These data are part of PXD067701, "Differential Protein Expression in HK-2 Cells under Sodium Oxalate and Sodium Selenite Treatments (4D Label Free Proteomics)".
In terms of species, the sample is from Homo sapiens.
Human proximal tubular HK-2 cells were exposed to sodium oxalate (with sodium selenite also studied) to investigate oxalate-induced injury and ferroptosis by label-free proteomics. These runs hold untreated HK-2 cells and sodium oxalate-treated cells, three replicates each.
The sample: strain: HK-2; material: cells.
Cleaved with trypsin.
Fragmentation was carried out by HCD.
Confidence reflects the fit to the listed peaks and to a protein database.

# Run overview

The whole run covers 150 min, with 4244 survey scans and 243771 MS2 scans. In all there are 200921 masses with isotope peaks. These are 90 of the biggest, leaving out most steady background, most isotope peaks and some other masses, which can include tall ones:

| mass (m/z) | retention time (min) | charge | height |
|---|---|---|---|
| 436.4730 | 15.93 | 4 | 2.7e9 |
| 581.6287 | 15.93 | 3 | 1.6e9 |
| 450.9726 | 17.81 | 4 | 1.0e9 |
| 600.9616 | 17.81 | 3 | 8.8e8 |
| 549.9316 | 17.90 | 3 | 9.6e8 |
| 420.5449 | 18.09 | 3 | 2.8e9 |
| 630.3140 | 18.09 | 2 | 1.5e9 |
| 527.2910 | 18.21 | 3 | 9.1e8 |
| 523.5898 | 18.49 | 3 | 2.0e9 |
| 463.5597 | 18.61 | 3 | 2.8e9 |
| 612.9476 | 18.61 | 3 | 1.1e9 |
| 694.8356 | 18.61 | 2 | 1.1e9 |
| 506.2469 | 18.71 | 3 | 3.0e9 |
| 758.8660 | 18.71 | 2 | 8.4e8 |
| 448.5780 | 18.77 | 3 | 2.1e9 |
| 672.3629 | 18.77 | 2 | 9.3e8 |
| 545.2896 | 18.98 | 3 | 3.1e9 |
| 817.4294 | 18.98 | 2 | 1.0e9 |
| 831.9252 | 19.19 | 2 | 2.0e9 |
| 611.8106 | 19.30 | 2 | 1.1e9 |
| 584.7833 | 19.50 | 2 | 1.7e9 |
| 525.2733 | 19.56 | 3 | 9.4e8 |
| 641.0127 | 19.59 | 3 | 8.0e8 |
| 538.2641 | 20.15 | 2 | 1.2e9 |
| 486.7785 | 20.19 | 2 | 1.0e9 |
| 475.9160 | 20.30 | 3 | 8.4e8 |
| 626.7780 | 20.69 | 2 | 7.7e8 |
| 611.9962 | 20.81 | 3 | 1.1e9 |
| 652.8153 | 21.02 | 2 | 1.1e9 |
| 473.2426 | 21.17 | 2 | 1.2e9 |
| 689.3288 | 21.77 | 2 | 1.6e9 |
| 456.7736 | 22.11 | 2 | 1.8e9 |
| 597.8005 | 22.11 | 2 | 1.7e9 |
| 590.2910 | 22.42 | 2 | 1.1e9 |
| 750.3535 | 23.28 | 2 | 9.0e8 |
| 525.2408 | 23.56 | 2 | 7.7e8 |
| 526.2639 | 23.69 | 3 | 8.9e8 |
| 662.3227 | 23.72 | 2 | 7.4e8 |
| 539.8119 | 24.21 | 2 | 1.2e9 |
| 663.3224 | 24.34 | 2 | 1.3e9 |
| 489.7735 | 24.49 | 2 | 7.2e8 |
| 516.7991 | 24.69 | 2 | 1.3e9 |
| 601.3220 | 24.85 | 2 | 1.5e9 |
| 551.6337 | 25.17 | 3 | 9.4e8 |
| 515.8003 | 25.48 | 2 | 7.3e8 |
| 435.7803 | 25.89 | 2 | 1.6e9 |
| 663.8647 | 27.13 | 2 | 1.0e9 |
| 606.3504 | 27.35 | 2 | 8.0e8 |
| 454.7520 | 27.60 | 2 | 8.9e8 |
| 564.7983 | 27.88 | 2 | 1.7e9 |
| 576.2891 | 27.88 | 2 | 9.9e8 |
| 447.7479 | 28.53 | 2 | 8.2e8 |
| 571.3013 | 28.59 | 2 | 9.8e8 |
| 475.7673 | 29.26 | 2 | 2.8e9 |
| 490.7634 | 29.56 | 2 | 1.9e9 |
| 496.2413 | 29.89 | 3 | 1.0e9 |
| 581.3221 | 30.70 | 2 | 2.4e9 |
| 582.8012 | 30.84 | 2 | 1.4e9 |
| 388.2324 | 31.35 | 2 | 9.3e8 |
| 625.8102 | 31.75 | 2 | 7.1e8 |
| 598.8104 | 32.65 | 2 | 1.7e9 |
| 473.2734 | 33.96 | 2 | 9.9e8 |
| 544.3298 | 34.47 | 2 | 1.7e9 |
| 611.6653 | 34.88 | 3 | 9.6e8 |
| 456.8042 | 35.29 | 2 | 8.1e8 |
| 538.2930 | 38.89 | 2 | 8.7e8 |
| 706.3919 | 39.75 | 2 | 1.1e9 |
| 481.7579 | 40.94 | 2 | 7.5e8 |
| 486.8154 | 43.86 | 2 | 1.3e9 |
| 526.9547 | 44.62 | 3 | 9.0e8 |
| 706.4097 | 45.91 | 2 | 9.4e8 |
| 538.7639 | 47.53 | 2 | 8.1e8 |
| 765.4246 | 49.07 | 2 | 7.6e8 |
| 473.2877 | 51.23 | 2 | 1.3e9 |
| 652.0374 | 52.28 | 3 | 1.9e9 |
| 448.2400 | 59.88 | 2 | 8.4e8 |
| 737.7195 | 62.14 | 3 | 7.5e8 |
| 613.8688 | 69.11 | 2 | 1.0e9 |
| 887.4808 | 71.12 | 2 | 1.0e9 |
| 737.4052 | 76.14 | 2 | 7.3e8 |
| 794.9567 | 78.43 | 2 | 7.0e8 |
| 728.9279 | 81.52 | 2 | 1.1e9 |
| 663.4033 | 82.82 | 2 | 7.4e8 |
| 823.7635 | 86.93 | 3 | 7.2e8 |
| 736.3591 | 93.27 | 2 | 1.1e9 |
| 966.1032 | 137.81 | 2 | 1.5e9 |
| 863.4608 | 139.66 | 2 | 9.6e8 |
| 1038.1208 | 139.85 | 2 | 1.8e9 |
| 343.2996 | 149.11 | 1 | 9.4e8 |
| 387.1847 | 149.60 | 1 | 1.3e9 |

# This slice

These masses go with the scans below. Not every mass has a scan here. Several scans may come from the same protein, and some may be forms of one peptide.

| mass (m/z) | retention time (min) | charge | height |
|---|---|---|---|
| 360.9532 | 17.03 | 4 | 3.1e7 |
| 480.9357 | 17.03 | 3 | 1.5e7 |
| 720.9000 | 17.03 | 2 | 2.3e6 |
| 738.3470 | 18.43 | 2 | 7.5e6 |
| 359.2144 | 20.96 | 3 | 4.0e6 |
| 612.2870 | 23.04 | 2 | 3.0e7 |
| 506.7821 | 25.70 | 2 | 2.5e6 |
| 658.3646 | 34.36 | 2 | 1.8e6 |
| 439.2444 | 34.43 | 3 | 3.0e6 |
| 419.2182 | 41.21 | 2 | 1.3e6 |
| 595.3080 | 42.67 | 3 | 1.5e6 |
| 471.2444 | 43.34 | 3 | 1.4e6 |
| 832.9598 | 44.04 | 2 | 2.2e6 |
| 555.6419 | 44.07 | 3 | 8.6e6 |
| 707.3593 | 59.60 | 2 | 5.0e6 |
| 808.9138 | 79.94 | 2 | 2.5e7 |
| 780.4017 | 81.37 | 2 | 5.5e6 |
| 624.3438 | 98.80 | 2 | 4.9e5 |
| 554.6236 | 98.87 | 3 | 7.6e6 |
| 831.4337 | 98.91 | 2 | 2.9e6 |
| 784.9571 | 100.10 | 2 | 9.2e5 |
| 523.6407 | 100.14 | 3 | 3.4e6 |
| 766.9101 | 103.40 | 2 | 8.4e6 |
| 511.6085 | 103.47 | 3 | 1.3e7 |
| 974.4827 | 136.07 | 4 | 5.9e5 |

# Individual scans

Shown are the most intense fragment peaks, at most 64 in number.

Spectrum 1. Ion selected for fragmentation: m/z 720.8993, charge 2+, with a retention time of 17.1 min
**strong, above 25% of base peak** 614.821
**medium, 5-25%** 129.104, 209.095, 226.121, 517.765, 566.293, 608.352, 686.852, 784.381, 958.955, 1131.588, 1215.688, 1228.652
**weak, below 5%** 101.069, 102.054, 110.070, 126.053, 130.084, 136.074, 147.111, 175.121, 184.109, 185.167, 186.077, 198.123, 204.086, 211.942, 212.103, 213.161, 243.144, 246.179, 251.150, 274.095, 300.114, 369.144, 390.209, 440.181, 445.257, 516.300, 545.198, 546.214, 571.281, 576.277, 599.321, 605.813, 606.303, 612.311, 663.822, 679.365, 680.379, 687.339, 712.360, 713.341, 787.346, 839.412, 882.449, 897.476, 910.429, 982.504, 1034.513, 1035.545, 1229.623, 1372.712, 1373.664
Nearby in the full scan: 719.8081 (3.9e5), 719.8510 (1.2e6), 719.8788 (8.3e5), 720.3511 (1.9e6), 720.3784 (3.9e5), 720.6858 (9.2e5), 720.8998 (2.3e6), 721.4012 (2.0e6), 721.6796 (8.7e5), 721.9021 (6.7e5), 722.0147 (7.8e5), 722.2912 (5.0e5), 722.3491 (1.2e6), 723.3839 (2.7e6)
Matched peaks:
ion	m/z
Imm-H	110.070
y1	175.121
a2	185.167
b2	213.161
y4	390.209
int. PPHLA	516.300
y10++	517.765
y11++	566.293
y6	576.277
y12-H2O++	605.813
y12-NH3++	606.303
y12++	614.821
y7	713.341
y8	784.381
y9	897.476
y10	1034.513
y11	1131.588
y12	1228.652
Candidates:
1. IVPPHLAHGESGAR (prob. 99%)
Protein: Peptidyl-prolyl cis-trans isomerase FKBP10 (FKBP10, Q96AY3)

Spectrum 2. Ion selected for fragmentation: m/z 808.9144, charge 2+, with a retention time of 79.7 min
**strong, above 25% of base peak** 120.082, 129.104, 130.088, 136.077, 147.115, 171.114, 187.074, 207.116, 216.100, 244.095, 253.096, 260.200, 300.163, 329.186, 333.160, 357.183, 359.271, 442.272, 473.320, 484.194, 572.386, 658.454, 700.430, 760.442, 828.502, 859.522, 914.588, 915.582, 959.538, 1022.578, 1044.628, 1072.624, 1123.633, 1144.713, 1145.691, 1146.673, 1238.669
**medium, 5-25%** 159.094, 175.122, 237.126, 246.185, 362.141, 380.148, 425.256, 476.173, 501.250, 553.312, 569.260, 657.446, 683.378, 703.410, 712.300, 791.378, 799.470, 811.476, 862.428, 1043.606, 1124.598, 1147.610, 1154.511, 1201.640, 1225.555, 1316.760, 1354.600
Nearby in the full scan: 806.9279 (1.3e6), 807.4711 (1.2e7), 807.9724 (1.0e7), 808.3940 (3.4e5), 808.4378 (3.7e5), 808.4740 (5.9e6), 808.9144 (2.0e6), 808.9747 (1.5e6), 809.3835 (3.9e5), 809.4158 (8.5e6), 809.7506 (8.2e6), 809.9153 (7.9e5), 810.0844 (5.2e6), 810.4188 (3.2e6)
Matched peaks:
ion	m/z
y1-H2O	129.104
y1-NH3	130.088
Imm-Y	136.077
y1	147.115
Imm-W	159.094
b3	216.100
y2	260.200
int. TYD-H2O	362.141
int. TYD	380.148
y10-H2O++	553.312
y7	760.442
y9	1022.578
y10	1123.633
Candidates:
1. GGTYDTYVGSGWLIK (prob. 99%)
Protein: Peptidyl-prolyl cis-trans isomerase FKBP10 (FKBP10, Q96AY3)

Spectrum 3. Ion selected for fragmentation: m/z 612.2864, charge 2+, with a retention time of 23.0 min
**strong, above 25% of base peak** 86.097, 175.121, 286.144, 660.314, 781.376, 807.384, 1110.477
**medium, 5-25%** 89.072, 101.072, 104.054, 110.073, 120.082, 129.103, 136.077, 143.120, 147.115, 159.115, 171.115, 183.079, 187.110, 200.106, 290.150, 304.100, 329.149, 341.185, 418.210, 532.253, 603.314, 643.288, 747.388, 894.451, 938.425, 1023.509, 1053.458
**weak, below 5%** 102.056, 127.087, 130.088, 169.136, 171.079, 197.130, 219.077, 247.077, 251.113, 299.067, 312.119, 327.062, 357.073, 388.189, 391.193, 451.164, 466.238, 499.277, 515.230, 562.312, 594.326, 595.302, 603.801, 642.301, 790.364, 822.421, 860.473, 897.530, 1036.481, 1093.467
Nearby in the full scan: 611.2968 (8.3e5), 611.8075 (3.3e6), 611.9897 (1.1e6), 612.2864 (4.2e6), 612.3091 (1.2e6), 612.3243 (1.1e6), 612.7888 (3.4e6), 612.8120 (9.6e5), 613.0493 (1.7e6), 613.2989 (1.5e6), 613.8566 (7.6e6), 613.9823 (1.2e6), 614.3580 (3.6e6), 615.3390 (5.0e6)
Matched peaks:
ion	m/z
Imm-L/I	86.097
Imm-Q	101.072
Imm-M	104.054
Imm-F	120.082
a2	143.120
b2	171.115
y1	175.121
int. DM	247.077
b3	286.144
y2	290.150
int. GDM	304.100
y3	418.210
y4-NH3	515.230
y4	532.253
y5-H2O	642.301
y5-NH3	643.288
y5	660.314
y6-NH3	790.364
y6	807.384
y7	938.425
y8	1053.458
y9	1110.477
Candidates:
1. IGDMFQNQDR (prob. 99%)
Protein: Peptidyl-prolyl cis-trans isomerase FKBP10 (FKBP10, Q96AY3)

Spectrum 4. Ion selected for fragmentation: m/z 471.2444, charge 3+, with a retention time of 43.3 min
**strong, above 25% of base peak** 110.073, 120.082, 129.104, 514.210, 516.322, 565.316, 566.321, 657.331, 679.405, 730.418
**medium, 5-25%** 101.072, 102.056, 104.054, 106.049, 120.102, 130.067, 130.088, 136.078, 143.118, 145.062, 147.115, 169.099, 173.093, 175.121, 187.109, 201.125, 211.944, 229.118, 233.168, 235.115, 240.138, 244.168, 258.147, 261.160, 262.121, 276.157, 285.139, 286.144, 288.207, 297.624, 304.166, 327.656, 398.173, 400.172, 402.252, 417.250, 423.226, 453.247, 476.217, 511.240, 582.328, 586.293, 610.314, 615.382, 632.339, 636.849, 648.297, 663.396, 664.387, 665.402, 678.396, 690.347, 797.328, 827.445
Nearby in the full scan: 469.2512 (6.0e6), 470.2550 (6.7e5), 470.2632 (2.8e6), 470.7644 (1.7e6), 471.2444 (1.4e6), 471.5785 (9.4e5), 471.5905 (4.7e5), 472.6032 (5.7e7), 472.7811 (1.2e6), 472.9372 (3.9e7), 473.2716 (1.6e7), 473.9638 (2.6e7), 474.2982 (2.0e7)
Matched peaks:
ion	m/z
Imm-E	102.056
Imm-H	110.073
Imm-F	120.082
y1	175.121
a2	235.115
int. ADV	286.144
y2	288.207
b5-NH3++	297.624
int. NPAD	398.173
b3	400.172
y3	417.250
b4	514.210
y4	516.322
y5	615.382
y6	730.418
b7	797.328
Candidates:
1. DFHNPADVVEIR (prob. 99%)
Protein: Peptidyl-prolyl cis-trans isomerase FKBP10 (FKBP10, Q96AY3)

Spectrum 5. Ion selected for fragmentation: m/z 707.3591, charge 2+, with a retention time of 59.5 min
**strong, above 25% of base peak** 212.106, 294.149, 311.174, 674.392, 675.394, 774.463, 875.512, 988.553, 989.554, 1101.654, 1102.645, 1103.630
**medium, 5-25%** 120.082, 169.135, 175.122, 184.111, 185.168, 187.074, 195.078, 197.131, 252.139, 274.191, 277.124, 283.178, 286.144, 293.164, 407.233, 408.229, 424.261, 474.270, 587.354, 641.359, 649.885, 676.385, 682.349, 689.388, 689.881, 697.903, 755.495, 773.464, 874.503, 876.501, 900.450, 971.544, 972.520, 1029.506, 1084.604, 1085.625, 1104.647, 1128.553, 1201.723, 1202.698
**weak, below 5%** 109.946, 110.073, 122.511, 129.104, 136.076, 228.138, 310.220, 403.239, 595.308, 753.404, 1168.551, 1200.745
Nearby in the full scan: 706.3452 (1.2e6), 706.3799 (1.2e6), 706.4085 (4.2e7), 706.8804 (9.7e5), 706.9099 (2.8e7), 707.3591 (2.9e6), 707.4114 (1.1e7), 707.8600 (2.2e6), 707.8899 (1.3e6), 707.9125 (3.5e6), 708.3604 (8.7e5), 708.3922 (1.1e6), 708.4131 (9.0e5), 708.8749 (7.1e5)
Matched peaks:
ion	m/z
Imm-F	120.082
y1-H2O	129.104
Imm-Y	136.076
b2	187.074
b3	286.144
y5	595.308
y6	682.349
y8	900.450
y9	1029.506
y10	1128.553
Candidates:
1. EGVVEFASYGDLK (prob. 55%)
2. something else (prob. 45%)
Protein: Serine/arginine-rich splicing factor 5 (SRSF5, Q13243), if the peptide is right

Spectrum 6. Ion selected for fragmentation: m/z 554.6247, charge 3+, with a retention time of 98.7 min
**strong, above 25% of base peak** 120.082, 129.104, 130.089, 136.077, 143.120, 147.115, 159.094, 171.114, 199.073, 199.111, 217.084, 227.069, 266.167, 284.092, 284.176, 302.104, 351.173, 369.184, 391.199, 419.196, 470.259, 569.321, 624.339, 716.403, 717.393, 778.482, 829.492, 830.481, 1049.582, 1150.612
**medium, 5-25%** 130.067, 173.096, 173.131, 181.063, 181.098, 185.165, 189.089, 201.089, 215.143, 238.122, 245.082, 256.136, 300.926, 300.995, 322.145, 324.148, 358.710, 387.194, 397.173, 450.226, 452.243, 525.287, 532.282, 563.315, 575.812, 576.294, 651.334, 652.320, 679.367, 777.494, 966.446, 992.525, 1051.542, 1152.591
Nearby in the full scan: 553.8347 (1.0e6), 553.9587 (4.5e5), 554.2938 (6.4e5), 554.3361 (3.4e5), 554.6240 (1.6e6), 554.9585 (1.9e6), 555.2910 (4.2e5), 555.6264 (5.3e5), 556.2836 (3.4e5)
Matched peaks:
ion	m/z
Imm-F	120.082
y1-H2O	129.104
y1-NH3	130.089
Imm-Y	136.077
int. GL-CO	143.120
y1	147.115
Imm-W	159.094
int. GL	171.114
int. PT-H2O	181.098
int. PT	199.111
a2	217.084
b2-H2O	227.069
b2	245.082
b3-H2O	284.092
y2	284.176
b3	302.104
int. TGY	322.145
int. WH	324.148
b4-H2O	397.173
int. PTGY	419.196
y3-H2O	452.243
y3	470.259
y8++	525.287
int. PTGYL	532.282
y4	569.321
y9++	575.812
y10++	624.339
y5	716.403
y6	829.492
y7	992.525
y8	1049.582
y9	1150.612
Candidates:
1. EDGLPTGYLFVWHK (prob. 99%)
Protein: Peptidyl-prolyl cis-trans isomerase FKBP10 (FKBP10, Q96AY3)

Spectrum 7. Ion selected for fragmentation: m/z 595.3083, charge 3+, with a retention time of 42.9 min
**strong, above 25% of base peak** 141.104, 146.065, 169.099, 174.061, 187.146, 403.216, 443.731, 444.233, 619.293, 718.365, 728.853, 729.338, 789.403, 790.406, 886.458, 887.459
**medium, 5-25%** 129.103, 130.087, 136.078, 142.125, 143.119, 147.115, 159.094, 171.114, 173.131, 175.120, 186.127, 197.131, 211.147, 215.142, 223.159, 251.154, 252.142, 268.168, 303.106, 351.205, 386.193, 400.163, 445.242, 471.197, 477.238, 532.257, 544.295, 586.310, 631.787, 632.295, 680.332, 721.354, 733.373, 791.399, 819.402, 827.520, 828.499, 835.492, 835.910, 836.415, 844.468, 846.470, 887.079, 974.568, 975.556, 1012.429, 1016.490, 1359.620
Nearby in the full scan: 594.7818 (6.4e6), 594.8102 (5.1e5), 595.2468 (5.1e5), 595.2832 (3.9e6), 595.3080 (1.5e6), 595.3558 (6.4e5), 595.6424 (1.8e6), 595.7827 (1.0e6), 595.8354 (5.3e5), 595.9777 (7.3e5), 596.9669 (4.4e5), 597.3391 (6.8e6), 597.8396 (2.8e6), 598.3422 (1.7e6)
Matched peaks:
ion	m/z
y1-H2O	129.103
y1-NH3	130.087
Imm-Y	136.078
y1	147.115
a2	187.146
b2-H2O	197.131
b2	215.142
y9++	471.197
y5	477.238
y12++	631.787
y14++	728.853
b14++	733.373
b16++	819.402
y16++	835.910
y16++ isotope	836.415
y10	1012.429
y13	1359.620
Candidates:
1. ITIPPHLAYGEN[Deamidated]GTGDK (prob. 85%)
2. something else (prob. 15%)
Protein: Peptidyl-prolyl cis-trans isomerase FKBP10 (FKBP10, Q96AY3)

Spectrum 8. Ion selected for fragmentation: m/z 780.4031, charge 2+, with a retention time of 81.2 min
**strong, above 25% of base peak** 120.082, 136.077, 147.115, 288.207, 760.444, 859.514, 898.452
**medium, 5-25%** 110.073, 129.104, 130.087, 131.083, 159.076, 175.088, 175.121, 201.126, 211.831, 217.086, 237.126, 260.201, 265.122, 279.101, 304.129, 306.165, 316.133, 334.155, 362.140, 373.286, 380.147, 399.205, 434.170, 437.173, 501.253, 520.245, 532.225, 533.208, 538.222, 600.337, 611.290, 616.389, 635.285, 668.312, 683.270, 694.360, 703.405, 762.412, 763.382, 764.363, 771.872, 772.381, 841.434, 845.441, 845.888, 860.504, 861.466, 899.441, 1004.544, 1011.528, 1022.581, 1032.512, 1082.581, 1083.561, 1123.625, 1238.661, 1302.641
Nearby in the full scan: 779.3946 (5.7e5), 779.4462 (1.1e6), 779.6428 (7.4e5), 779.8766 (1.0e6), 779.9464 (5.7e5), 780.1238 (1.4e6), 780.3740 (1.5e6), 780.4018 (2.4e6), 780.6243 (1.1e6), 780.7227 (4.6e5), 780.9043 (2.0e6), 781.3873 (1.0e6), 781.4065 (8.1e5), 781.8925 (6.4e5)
Against scan 2, this peptide measures about 57.02 Da lighter. Shared peaks include scan 2's y1, y2, y7, y9 and y10. Shifted by that mass: scan 2's b3 to 159.076 (b2 here).
Matched peaks:
ion	m/z
y1-H2O	129.104
y1-NH3	130.087
a2	131.083
Imm-Y	136.077
y1	147.115
b2	159.076
y2	260.201
b3-H2O	304.129
int. TYD-H2O	362.140
y3	373.286
int. TYD	380.147
b4	437.173
b5	538.222
y5	616.389
b6-H2O	683.270
y7	760.444
y8	859.514
y9	1022.581
y10	1123.625
y11	1238.661
Candidates:
1. GTYDTYVGSGWLIK (prob. 99%)
Protein: Peptidyl-prolyl cis-trans isomerase FKBP10 (FKBP10, Q96AY3)

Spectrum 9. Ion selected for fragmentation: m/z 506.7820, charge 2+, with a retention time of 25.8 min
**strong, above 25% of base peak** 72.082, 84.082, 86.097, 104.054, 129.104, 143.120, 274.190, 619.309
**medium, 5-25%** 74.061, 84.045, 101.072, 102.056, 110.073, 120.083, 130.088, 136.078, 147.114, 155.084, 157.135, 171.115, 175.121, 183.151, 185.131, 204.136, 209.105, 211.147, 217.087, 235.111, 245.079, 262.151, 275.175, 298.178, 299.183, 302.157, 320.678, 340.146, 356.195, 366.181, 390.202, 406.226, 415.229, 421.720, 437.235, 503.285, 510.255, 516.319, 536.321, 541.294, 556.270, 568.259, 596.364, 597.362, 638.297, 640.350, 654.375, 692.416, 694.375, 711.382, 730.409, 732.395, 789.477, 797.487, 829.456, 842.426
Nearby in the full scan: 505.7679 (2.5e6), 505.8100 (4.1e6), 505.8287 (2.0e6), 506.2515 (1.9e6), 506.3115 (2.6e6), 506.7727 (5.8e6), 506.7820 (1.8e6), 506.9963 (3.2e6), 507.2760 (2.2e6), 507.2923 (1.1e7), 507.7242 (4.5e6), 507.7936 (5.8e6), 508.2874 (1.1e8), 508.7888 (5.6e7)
Matched peaks:
ion	m/z
Imm-V	72.082
Imm-E-H2O	84.045
Imm-L/I	86.097
Imm-E	102.056
y1	175.121
y4	516.319
y5-H2O	597.362
y6	730.409
Candidates:
1. NPADVVEIR (prob. 35%)
2. something else (prob. 65%)
Protein: Peptidyl-prolyl cis-trans isomerase FKBP10 (FKBP10, Q96AY3), if the peptide is right

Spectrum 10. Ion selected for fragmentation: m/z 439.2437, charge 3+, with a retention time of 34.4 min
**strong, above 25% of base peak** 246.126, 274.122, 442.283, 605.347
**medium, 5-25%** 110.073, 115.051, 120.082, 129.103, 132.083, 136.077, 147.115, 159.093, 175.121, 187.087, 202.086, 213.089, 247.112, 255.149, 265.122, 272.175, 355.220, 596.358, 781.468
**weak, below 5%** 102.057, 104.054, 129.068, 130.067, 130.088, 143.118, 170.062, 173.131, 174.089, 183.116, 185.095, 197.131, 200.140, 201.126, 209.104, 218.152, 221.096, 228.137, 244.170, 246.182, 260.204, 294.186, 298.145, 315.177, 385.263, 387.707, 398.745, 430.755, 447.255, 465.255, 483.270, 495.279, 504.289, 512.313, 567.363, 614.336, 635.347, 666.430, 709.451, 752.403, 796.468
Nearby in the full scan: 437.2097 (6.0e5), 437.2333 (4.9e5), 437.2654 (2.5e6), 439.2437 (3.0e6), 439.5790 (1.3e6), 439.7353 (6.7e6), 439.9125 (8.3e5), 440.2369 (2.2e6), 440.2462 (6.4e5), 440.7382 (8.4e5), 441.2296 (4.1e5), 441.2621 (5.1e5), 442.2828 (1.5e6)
Matched peaks:
ion	m/z
a1	102.057
Imm-H	110.073
y1-H2O	129.103
y1-NH3	130.088
Imm-Y	136.077
y1	147.115
y2-H2O	200.140
y2-NH3	201.126
y2	218.152
a2	265.122
y6++	355.220
y7++	398.745
y8-NH3++	447.255
y4	483.270
y9++	512.313
y5	596.358
y6	709.451
y7	796.468
Candidates:
1. EYLNSILQHAK (prob. 85%)
2. something else (prob. 15%)
Protein: SWI/SNF-related matrix-associated actin-dependent regulator of chromatin subfamily A member 4 (SMARCA4, P51532) (or a close relative)

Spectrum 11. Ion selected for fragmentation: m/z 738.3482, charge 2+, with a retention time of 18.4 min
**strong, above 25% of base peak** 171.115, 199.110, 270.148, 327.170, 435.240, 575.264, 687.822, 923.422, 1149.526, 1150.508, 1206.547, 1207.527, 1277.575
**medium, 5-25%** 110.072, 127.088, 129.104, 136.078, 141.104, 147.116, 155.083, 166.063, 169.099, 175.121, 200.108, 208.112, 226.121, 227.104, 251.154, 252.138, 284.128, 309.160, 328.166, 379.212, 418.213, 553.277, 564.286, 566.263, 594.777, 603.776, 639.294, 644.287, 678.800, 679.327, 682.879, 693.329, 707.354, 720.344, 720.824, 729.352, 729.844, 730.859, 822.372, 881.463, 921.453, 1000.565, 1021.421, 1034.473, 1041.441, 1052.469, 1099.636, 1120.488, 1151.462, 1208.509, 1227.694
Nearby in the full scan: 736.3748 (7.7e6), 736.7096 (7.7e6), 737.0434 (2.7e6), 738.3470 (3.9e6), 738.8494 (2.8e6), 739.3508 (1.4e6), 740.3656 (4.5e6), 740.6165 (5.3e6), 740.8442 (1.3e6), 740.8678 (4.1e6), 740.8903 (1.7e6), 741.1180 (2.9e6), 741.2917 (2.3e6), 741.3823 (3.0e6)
Matched peaks:
ion	m/z
int. GP-CO	127.088
Imm-Y	136.078
int. PA-CO	141.104
int. GP	155.083
int. PA	169.099
a2	171.115
y1	175.121
b2	199.110
int. PAG	226.121
int. PE	227.104
b3-H2O	252.138
b3	270.148
int. GPE	284.128
b4-H2O	309.160
b4	327.170
y3-NH3	418.213
y3	435.240
y4	564.286
y9-H2O++	566.263
y9++	575.264
y10++	603.776
y11++	639.294
y12++	687.822
y5	693.329
y6	822.372
y7	923.422
b10	1041.441
y8	1052.469
b11-H2O	1120.488
y9	1149.526
y10	1206.547
y11	1277.575
Candidates:
1. TPAGPETEEEPYR (prob. 99%)
Protein: Metaxin-1 (MTX1, Q13505)

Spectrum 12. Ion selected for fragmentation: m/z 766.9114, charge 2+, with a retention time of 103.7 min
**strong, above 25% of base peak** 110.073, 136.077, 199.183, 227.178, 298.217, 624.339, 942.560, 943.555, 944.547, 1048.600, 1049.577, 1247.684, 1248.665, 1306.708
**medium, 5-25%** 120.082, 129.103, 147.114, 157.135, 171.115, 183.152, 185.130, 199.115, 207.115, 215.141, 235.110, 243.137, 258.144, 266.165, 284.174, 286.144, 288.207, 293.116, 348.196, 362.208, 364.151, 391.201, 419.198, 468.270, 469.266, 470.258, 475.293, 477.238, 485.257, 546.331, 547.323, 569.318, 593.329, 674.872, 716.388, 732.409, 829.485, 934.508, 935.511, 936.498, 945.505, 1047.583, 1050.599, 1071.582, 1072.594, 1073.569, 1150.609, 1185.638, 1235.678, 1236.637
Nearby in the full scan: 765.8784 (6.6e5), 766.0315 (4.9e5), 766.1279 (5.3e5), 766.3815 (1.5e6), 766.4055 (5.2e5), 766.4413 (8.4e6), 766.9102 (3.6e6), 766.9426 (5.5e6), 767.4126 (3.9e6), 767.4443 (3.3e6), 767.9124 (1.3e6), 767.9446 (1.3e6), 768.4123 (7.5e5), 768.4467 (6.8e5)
Against scan 6, this peptide measures about 129.04 Da lighter. The peaks in common include scan 6's y2, y3, y4, y5, y6, y8, y9 and y10++.
Matched peaks:
ion	m/z
Imm-H	110.073
Imm-F	120.082
y1-H2O	129.103
Imm-Y	136.077
y1	147.114
a3	258.144
y2-H2O	266.165
y2	284.174
b3	286.144
int. PTGY	419.198
y3	470.258
y4	569.318
y10++	624.339
y5	716.388
y6	829.485
y8	1049.577
y9	1150.609
y10	1247.684
Candidates:
1. DGLPTGYLFVWHK (prob. 99%)
Protein: Peptidyl-prolyl cis-trans isomerase FKBP10 (FKBP10, Q96AY3)

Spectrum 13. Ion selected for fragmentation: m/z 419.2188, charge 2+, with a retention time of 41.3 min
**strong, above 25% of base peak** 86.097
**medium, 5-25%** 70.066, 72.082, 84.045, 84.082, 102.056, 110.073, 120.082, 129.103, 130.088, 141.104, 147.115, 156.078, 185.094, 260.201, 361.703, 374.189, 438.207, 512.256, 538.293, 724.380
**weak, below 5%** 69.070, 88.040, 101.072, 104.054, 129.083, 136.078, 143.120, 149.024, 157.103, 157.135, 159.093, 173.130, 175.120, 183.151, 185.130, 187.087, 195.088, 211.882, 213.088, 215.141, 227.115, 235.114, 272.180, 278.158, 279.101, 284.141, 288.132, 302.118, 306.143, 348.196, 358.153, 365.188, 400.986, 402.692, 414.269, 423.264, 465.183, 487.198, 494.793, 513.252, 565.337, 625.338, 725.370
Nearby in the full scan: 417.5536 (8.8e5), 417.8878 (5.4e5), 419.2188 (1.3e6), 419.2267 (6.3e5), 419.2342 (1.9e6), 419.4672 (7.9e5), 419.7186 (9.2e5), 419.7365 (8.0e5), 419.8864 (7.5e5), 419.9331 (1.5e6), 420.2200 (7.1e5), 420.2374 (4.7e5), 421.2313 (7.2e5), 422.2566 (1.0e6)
Matched peaks:
ion	m/z
Imm-P	70.066
Imm-K-NH3	84.082
Imm-L/I	86.097
a1	88.040
Imm-M	104.054
Imm-F	120.082
y1-H2O	129.103
y1-NH3	130.088
y1	147.115
a2	185.094
b2	213.088
y2	278.158
int. LFS	348.196
y6++	361.703
y3	365.188
y4	512.256
y5	625.338
Candidates:
1. DPLFSMK (prob. 99%)
Protein: Glucosamine-6-phosphate deaminase 2 (GNPDA2, Q8TDQ7)

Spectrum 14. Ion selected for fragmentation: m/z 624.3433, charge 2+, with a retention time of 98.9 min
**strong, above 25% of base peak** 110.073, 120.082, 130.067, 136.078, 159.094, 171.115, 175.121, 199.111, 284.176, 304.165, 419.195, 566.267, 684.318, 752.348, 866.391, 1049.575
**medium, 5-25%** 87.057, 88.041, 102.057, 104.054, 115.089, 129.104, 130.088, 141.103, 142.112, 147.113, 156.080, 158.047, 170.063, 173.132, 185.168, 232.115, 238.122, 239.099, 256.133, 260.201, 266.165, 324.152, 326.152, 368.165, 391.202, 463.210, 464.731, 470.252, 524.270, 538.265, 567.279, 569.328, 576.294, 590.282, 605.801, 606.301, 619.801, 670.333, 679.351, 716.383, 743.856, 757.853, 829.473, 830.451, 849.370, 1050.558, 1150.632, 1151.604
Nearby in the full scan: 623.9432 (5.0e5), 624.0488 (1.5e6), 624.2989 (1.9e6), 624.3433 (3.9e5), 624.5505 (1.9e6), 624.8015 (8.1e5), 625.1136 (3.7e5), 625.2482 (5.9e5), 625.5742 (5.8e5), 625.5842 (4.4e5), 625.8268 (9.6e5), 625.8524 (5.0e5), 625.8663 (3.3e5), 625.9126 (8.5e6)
Relative to scan 12, this peptide measures about 285.14 Da lighter. Recurring here: that scan's y1, y2, y3, y4, y5, y6, y8 and y9.
Matched peaks:
ion	m/z
Imm-H	110.073
Imm-F	120.082
y1-H2O	129.104
y1-NH3	130.088
Imm-Y	136.078
y1	147.113
Imm-W	159.094
a2	171.115
b2	199.111
b3-H2O	238.122
b3	256.133
y2-H2O	266.165
y2	284.176
a4	391.202
b4	419.195
y3	470.252
y4	569.328
b6	679.351
y5	716.383
y6	829.473
y8	1049.575
y9	1150.632
Candidates:
1. PTGYLFVWHK (prob. 99%)
Protein: Peptidyl-prolyl cis-trans isomerase FKBP10 (FKBP10, Q96AY3)

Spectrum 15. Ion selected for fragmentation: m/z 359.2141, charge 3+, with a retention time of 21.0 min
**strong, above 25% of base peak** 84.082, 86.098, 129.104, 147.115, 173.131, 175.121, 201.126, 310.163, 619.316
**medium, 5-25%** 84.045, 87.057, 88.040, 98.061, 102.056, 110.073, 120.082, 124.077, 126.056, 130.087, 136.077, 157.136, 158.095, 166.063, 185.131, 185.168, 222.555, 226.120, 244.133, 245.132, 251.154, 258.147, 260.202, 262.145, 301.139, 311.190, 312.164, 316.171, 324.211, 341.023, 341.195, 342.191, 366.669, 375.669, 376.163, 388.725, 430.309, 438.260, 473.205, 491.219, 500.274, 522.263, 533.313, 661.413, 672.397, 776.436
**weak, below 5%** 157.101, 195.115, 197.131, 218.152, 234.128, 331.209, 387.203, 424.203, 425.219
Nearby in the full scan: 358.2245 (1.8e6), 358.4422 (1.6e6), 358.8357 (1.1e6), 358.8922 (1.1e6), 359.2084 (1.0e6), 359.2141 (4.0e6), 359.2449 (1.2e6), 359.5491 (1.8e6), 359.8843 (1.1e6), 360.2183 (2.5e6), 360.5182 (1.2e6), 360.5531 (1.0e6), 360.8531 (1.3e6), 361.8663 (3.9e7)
Matched peaks:
ion	m/z
Imm-K-NH3	84.082
Imm-L/I	86.098
Imm-D	88.040
Imm-F	120.082
y1-H2O	129.104
y1-NH3	130.087
y1	147.115
a2	173.131
b2	201.126
y2	218.152
int. PFA	316.171
y6++	331.209
y7++	388.725
y8++	438.260
y5	533.313
y6	661.413
y7	776.436
Candidates:
1. SLVDKPFAAK (prob. 99%)
Protein: Four and a half LIM domains protein 2 (FHL2, Q14192)

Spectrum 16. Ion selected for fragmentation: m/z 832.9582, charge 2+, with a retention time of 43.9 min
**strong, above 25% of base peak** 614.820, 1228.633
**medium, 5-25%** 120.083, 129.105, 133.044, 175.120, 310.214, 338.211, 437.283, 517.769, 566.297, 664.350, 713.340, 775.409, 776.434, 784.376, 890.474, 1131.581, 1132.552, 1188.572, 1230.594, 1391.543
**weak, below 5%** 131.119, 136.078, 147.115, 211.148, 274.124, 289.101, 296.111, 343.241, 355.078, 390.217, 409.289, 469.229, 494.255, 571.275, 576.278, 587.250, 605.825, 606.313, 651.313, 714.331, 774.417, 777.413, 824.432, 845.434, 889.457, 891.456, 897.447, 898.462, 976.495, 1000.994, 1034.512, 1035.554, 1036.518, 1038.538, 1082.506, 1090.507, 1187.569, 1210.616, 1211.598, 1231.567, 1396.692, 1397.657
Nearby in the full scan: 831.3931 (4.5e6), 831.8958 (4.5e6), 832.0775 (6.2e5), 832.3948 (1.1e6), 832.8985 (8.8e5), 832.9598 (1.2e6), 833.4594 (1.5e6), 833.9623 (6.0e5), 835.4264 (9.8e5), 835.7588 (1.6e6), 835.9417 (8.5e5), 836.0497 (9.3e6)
Against scan 1, the neutral mass is about 224.12 Da heavier. Recurring here: scan 1's y7, y8, y10, y10++, y11, y11++, y12 and y12++. Shifted by that mass: that scan's b2 to 437.283 (b4 here).
Matched peaks:
ion	m/z
y1	175.120
a3	310.214
b3	338.211
y4	390.217
b4	437.283
y10++	517.769
y11++	566.297
y6	576.278
y12-H2O++	605.825
y12-NH3++	606.313
y12++	614.820
y13++	664.350
y7	713.340
y8	784.376
precursor-NH3++	824.432
y9	897.447
y10	1034.512
y11	1131.581
y12-H2O	1210.616
y12-NH3	1211.598
y12	1228.633
Candidates:
1. [Gln->pyro-Glu]-QLIVPPHLAHGESGAR (prob. 99%)
Protein: Peptidyl-prolyl cis-trans isomerase FKBP10 (FKBP10, Q96AY3)

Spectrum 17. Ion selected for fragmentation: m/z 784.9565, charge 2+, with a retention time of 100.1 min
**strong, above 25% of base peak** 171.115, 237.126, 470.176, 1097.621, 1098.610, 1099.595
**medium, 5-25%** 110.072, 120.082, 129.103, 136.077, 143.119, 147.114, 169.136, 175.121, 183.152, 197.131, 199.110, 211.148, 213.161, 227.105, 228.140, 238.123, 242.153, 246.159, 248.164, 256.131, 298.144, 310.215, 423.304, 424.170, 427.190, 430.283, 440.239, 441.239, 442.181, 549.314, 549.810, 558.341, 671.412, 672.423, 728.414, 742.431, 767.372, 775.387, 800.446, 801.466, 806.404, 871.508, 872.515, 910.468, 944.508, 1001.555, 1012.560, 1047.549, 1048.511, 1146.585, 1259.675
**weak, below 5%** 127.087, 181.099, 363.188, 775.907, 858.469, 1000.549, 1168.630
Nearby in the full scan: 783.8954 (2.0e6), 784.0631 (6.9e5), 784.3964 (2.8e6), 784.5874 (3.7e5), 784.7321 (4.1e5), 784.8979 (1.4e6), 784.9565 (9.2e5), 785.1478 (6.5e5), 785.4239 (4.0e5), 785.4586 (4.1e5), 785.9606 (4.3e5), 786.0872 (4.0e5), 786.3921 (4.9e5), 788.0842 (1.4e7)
Matched peaks:
ion	m/z
Imm-H	110.072
Imm-F	120.082
y1-H2O	129.103
y1	147.114
a2	183.152
b2	211.148
y2	248.164
b3	310.215
y3	363.188
b4	423.304
y12++	728.414
y7	910.468
y8	1047.549
y9	1146.585
y10	1259.675
Candidates:
1. LPVLVHTFWIDTK (prob. 90%)
Protein: Metaxin-1 (MTX1, Q13505)

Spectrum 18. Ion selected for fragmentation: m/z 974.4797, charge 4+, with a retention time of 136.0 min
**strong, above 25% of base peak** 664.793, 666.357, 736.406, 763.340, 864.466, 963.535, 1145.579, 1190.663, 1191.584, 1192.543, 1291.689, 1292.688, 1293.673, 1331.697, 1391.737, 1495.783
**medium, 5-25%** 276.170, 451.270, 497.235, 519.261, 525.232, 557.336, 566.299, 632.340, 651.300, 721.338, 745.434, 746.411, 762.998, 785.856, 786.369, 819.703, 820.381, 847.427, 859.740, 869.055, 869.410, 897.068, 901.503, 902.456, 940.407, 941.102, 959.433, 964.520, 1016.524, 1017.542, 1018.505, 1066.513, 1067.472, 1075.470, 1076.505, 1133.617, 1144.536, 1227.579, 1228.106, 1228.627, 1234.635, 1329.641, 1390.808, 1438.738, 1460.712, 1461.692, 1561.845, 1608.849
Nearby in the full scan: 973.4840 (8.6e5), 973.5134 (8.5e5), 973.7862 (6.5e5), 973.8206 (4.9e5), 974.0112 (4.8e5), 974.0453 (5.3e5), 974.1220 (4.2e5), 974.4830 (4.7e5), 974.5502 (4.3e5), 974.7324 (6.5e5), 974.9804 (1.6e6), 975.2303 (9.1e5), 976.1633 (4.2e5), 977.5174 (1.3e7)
Matched peaks:
ion	m/z
y3	451.270
a4	497.235
b4	525.232
y4	566.299
b10++	664.793
b11++	721.338
y6	736.406
b18+++	762.998
b12++	785.856
b20+++	819.703
y7-NH3	847.427
y7	864.466
y8	963.535
b17++	1075.470
y11	1190.663
y14	1495.783
Candidates:
1. IC[Carbamidomethyl]NHPYMFQHIEESFSEHLGFTGGIVQGLDLYR (prob. 99%)
Protein: SWI/SNF-related matrix-associated actin-dependent regulator of chromatin subfamily A member 4 (SMARCA4, P51532)

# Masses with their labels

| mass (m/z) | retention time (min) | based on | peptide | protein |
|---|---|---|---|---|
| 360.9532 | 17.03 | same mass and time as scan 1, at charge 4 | IVPPHLAHGESGAR | FKBP10 |
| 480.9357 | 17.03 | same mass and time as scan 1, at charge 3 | IVPPHLAHGESGAR | FKBP10 |
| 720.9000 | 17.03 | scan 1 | IVPPHLAHGESGAR | FKBP10 |
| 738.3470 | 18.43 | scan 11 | TPAGPETEEEPYR | MTX1 |
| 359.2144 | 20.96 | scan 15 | SLVDKPFAAK | FHL2 |
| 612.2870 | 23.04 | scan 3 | IGDMFQNQDR | FKBP10 |
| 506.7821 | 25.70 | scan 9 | NPADVVEIR (only a guess) | FKBP10, if the peptide is right |
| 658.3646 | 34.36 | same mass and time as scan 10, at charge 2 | EYLNSILQHAK | SMARCA4 (or a close relative) |
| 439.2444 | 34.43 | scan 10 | EYLNSILQHAK | SMARCA4 (or a close relative) |
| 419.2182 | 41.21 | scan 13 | DPLFSMK | GNPDA2 |
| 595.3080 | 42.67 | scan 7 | ITIPPHLAYGEN[Deamidated]GTGDK | FKBP10 |
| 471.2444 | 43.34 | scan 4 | DFHNPADVVEIR | FKBP10 |
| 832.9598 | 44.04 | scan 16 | [Gln->pyro-Glu]-QLIVPPHLAHGESGAR | FKBP10 |
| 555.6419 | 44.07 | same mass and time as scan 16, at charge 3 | [Gln->pyro-Glu]-QLIVPPHLAHGESGAR | FKBP10 |
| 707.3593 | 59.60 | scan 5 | EGVVEFASYGDLK (uncertain) | SRSF5, if the peptide is right |
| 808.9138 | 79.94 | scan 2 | GGTYDTYVGSGWLIK | FKBP10 |
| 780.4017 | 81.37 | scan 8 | GTYDTYVGSGWLIK | FKBP10 |
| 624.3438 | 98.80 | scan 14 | PTGYLFVWHK | FKBP10 |
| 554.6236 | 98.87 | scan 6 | EDGLPTGYLFVWHK | FKBP10 |
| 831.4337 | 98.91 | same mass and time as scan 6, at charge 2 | EDGLPTGYLFVWHK | FKBP10 |
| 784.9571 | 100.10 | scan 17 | LPVLVHTFWIDTK | MTX1 |
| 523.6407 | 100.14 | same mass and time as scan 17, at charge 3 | LPVLVHTFWIDTK | MTX1 |
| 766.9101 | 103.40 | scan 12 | DGLPTGYLFVWHK | FKBP10 |
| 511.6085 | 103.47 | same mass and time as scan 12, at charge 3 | DGLPTGYLFVWHK | FKBP10 |
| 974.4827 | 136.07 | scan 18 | IC[Carbamidomethyl]NHPYMFQHIEESFSEHLGFTGGIVQGLDLYR | SMARCA4 |

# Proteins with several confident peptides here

- Scans 1, 2, 3, 4, 6, 7, 8, 12, 14 and 16: 10 peptides of Peptidyl-prolyl cis-trans isomerase FKBP10 (FKBP10, Q96AY3). These scans cover residues 198-212, 341-357, 372-383, 453-468, 486-499 and 547-556 of its 582 residues. Scan 9 may belong here too.
- Scans 10 and 18: 2 peptides of SWI/SNF-related matrix-associated actin-dependent regulator of chromatin subfamily A member 4 (SMARCA4, P51532). These scans cover residues 474-484 and 1045-1077 of its 1647 residues. 1 of the peptides could also come from a close relative.
- Scans 11 and 17: 2 peptides of Metaxin-1 (MTX1, Q13505). These scans cover residues 254-266 and 404-416 of its 466 residues.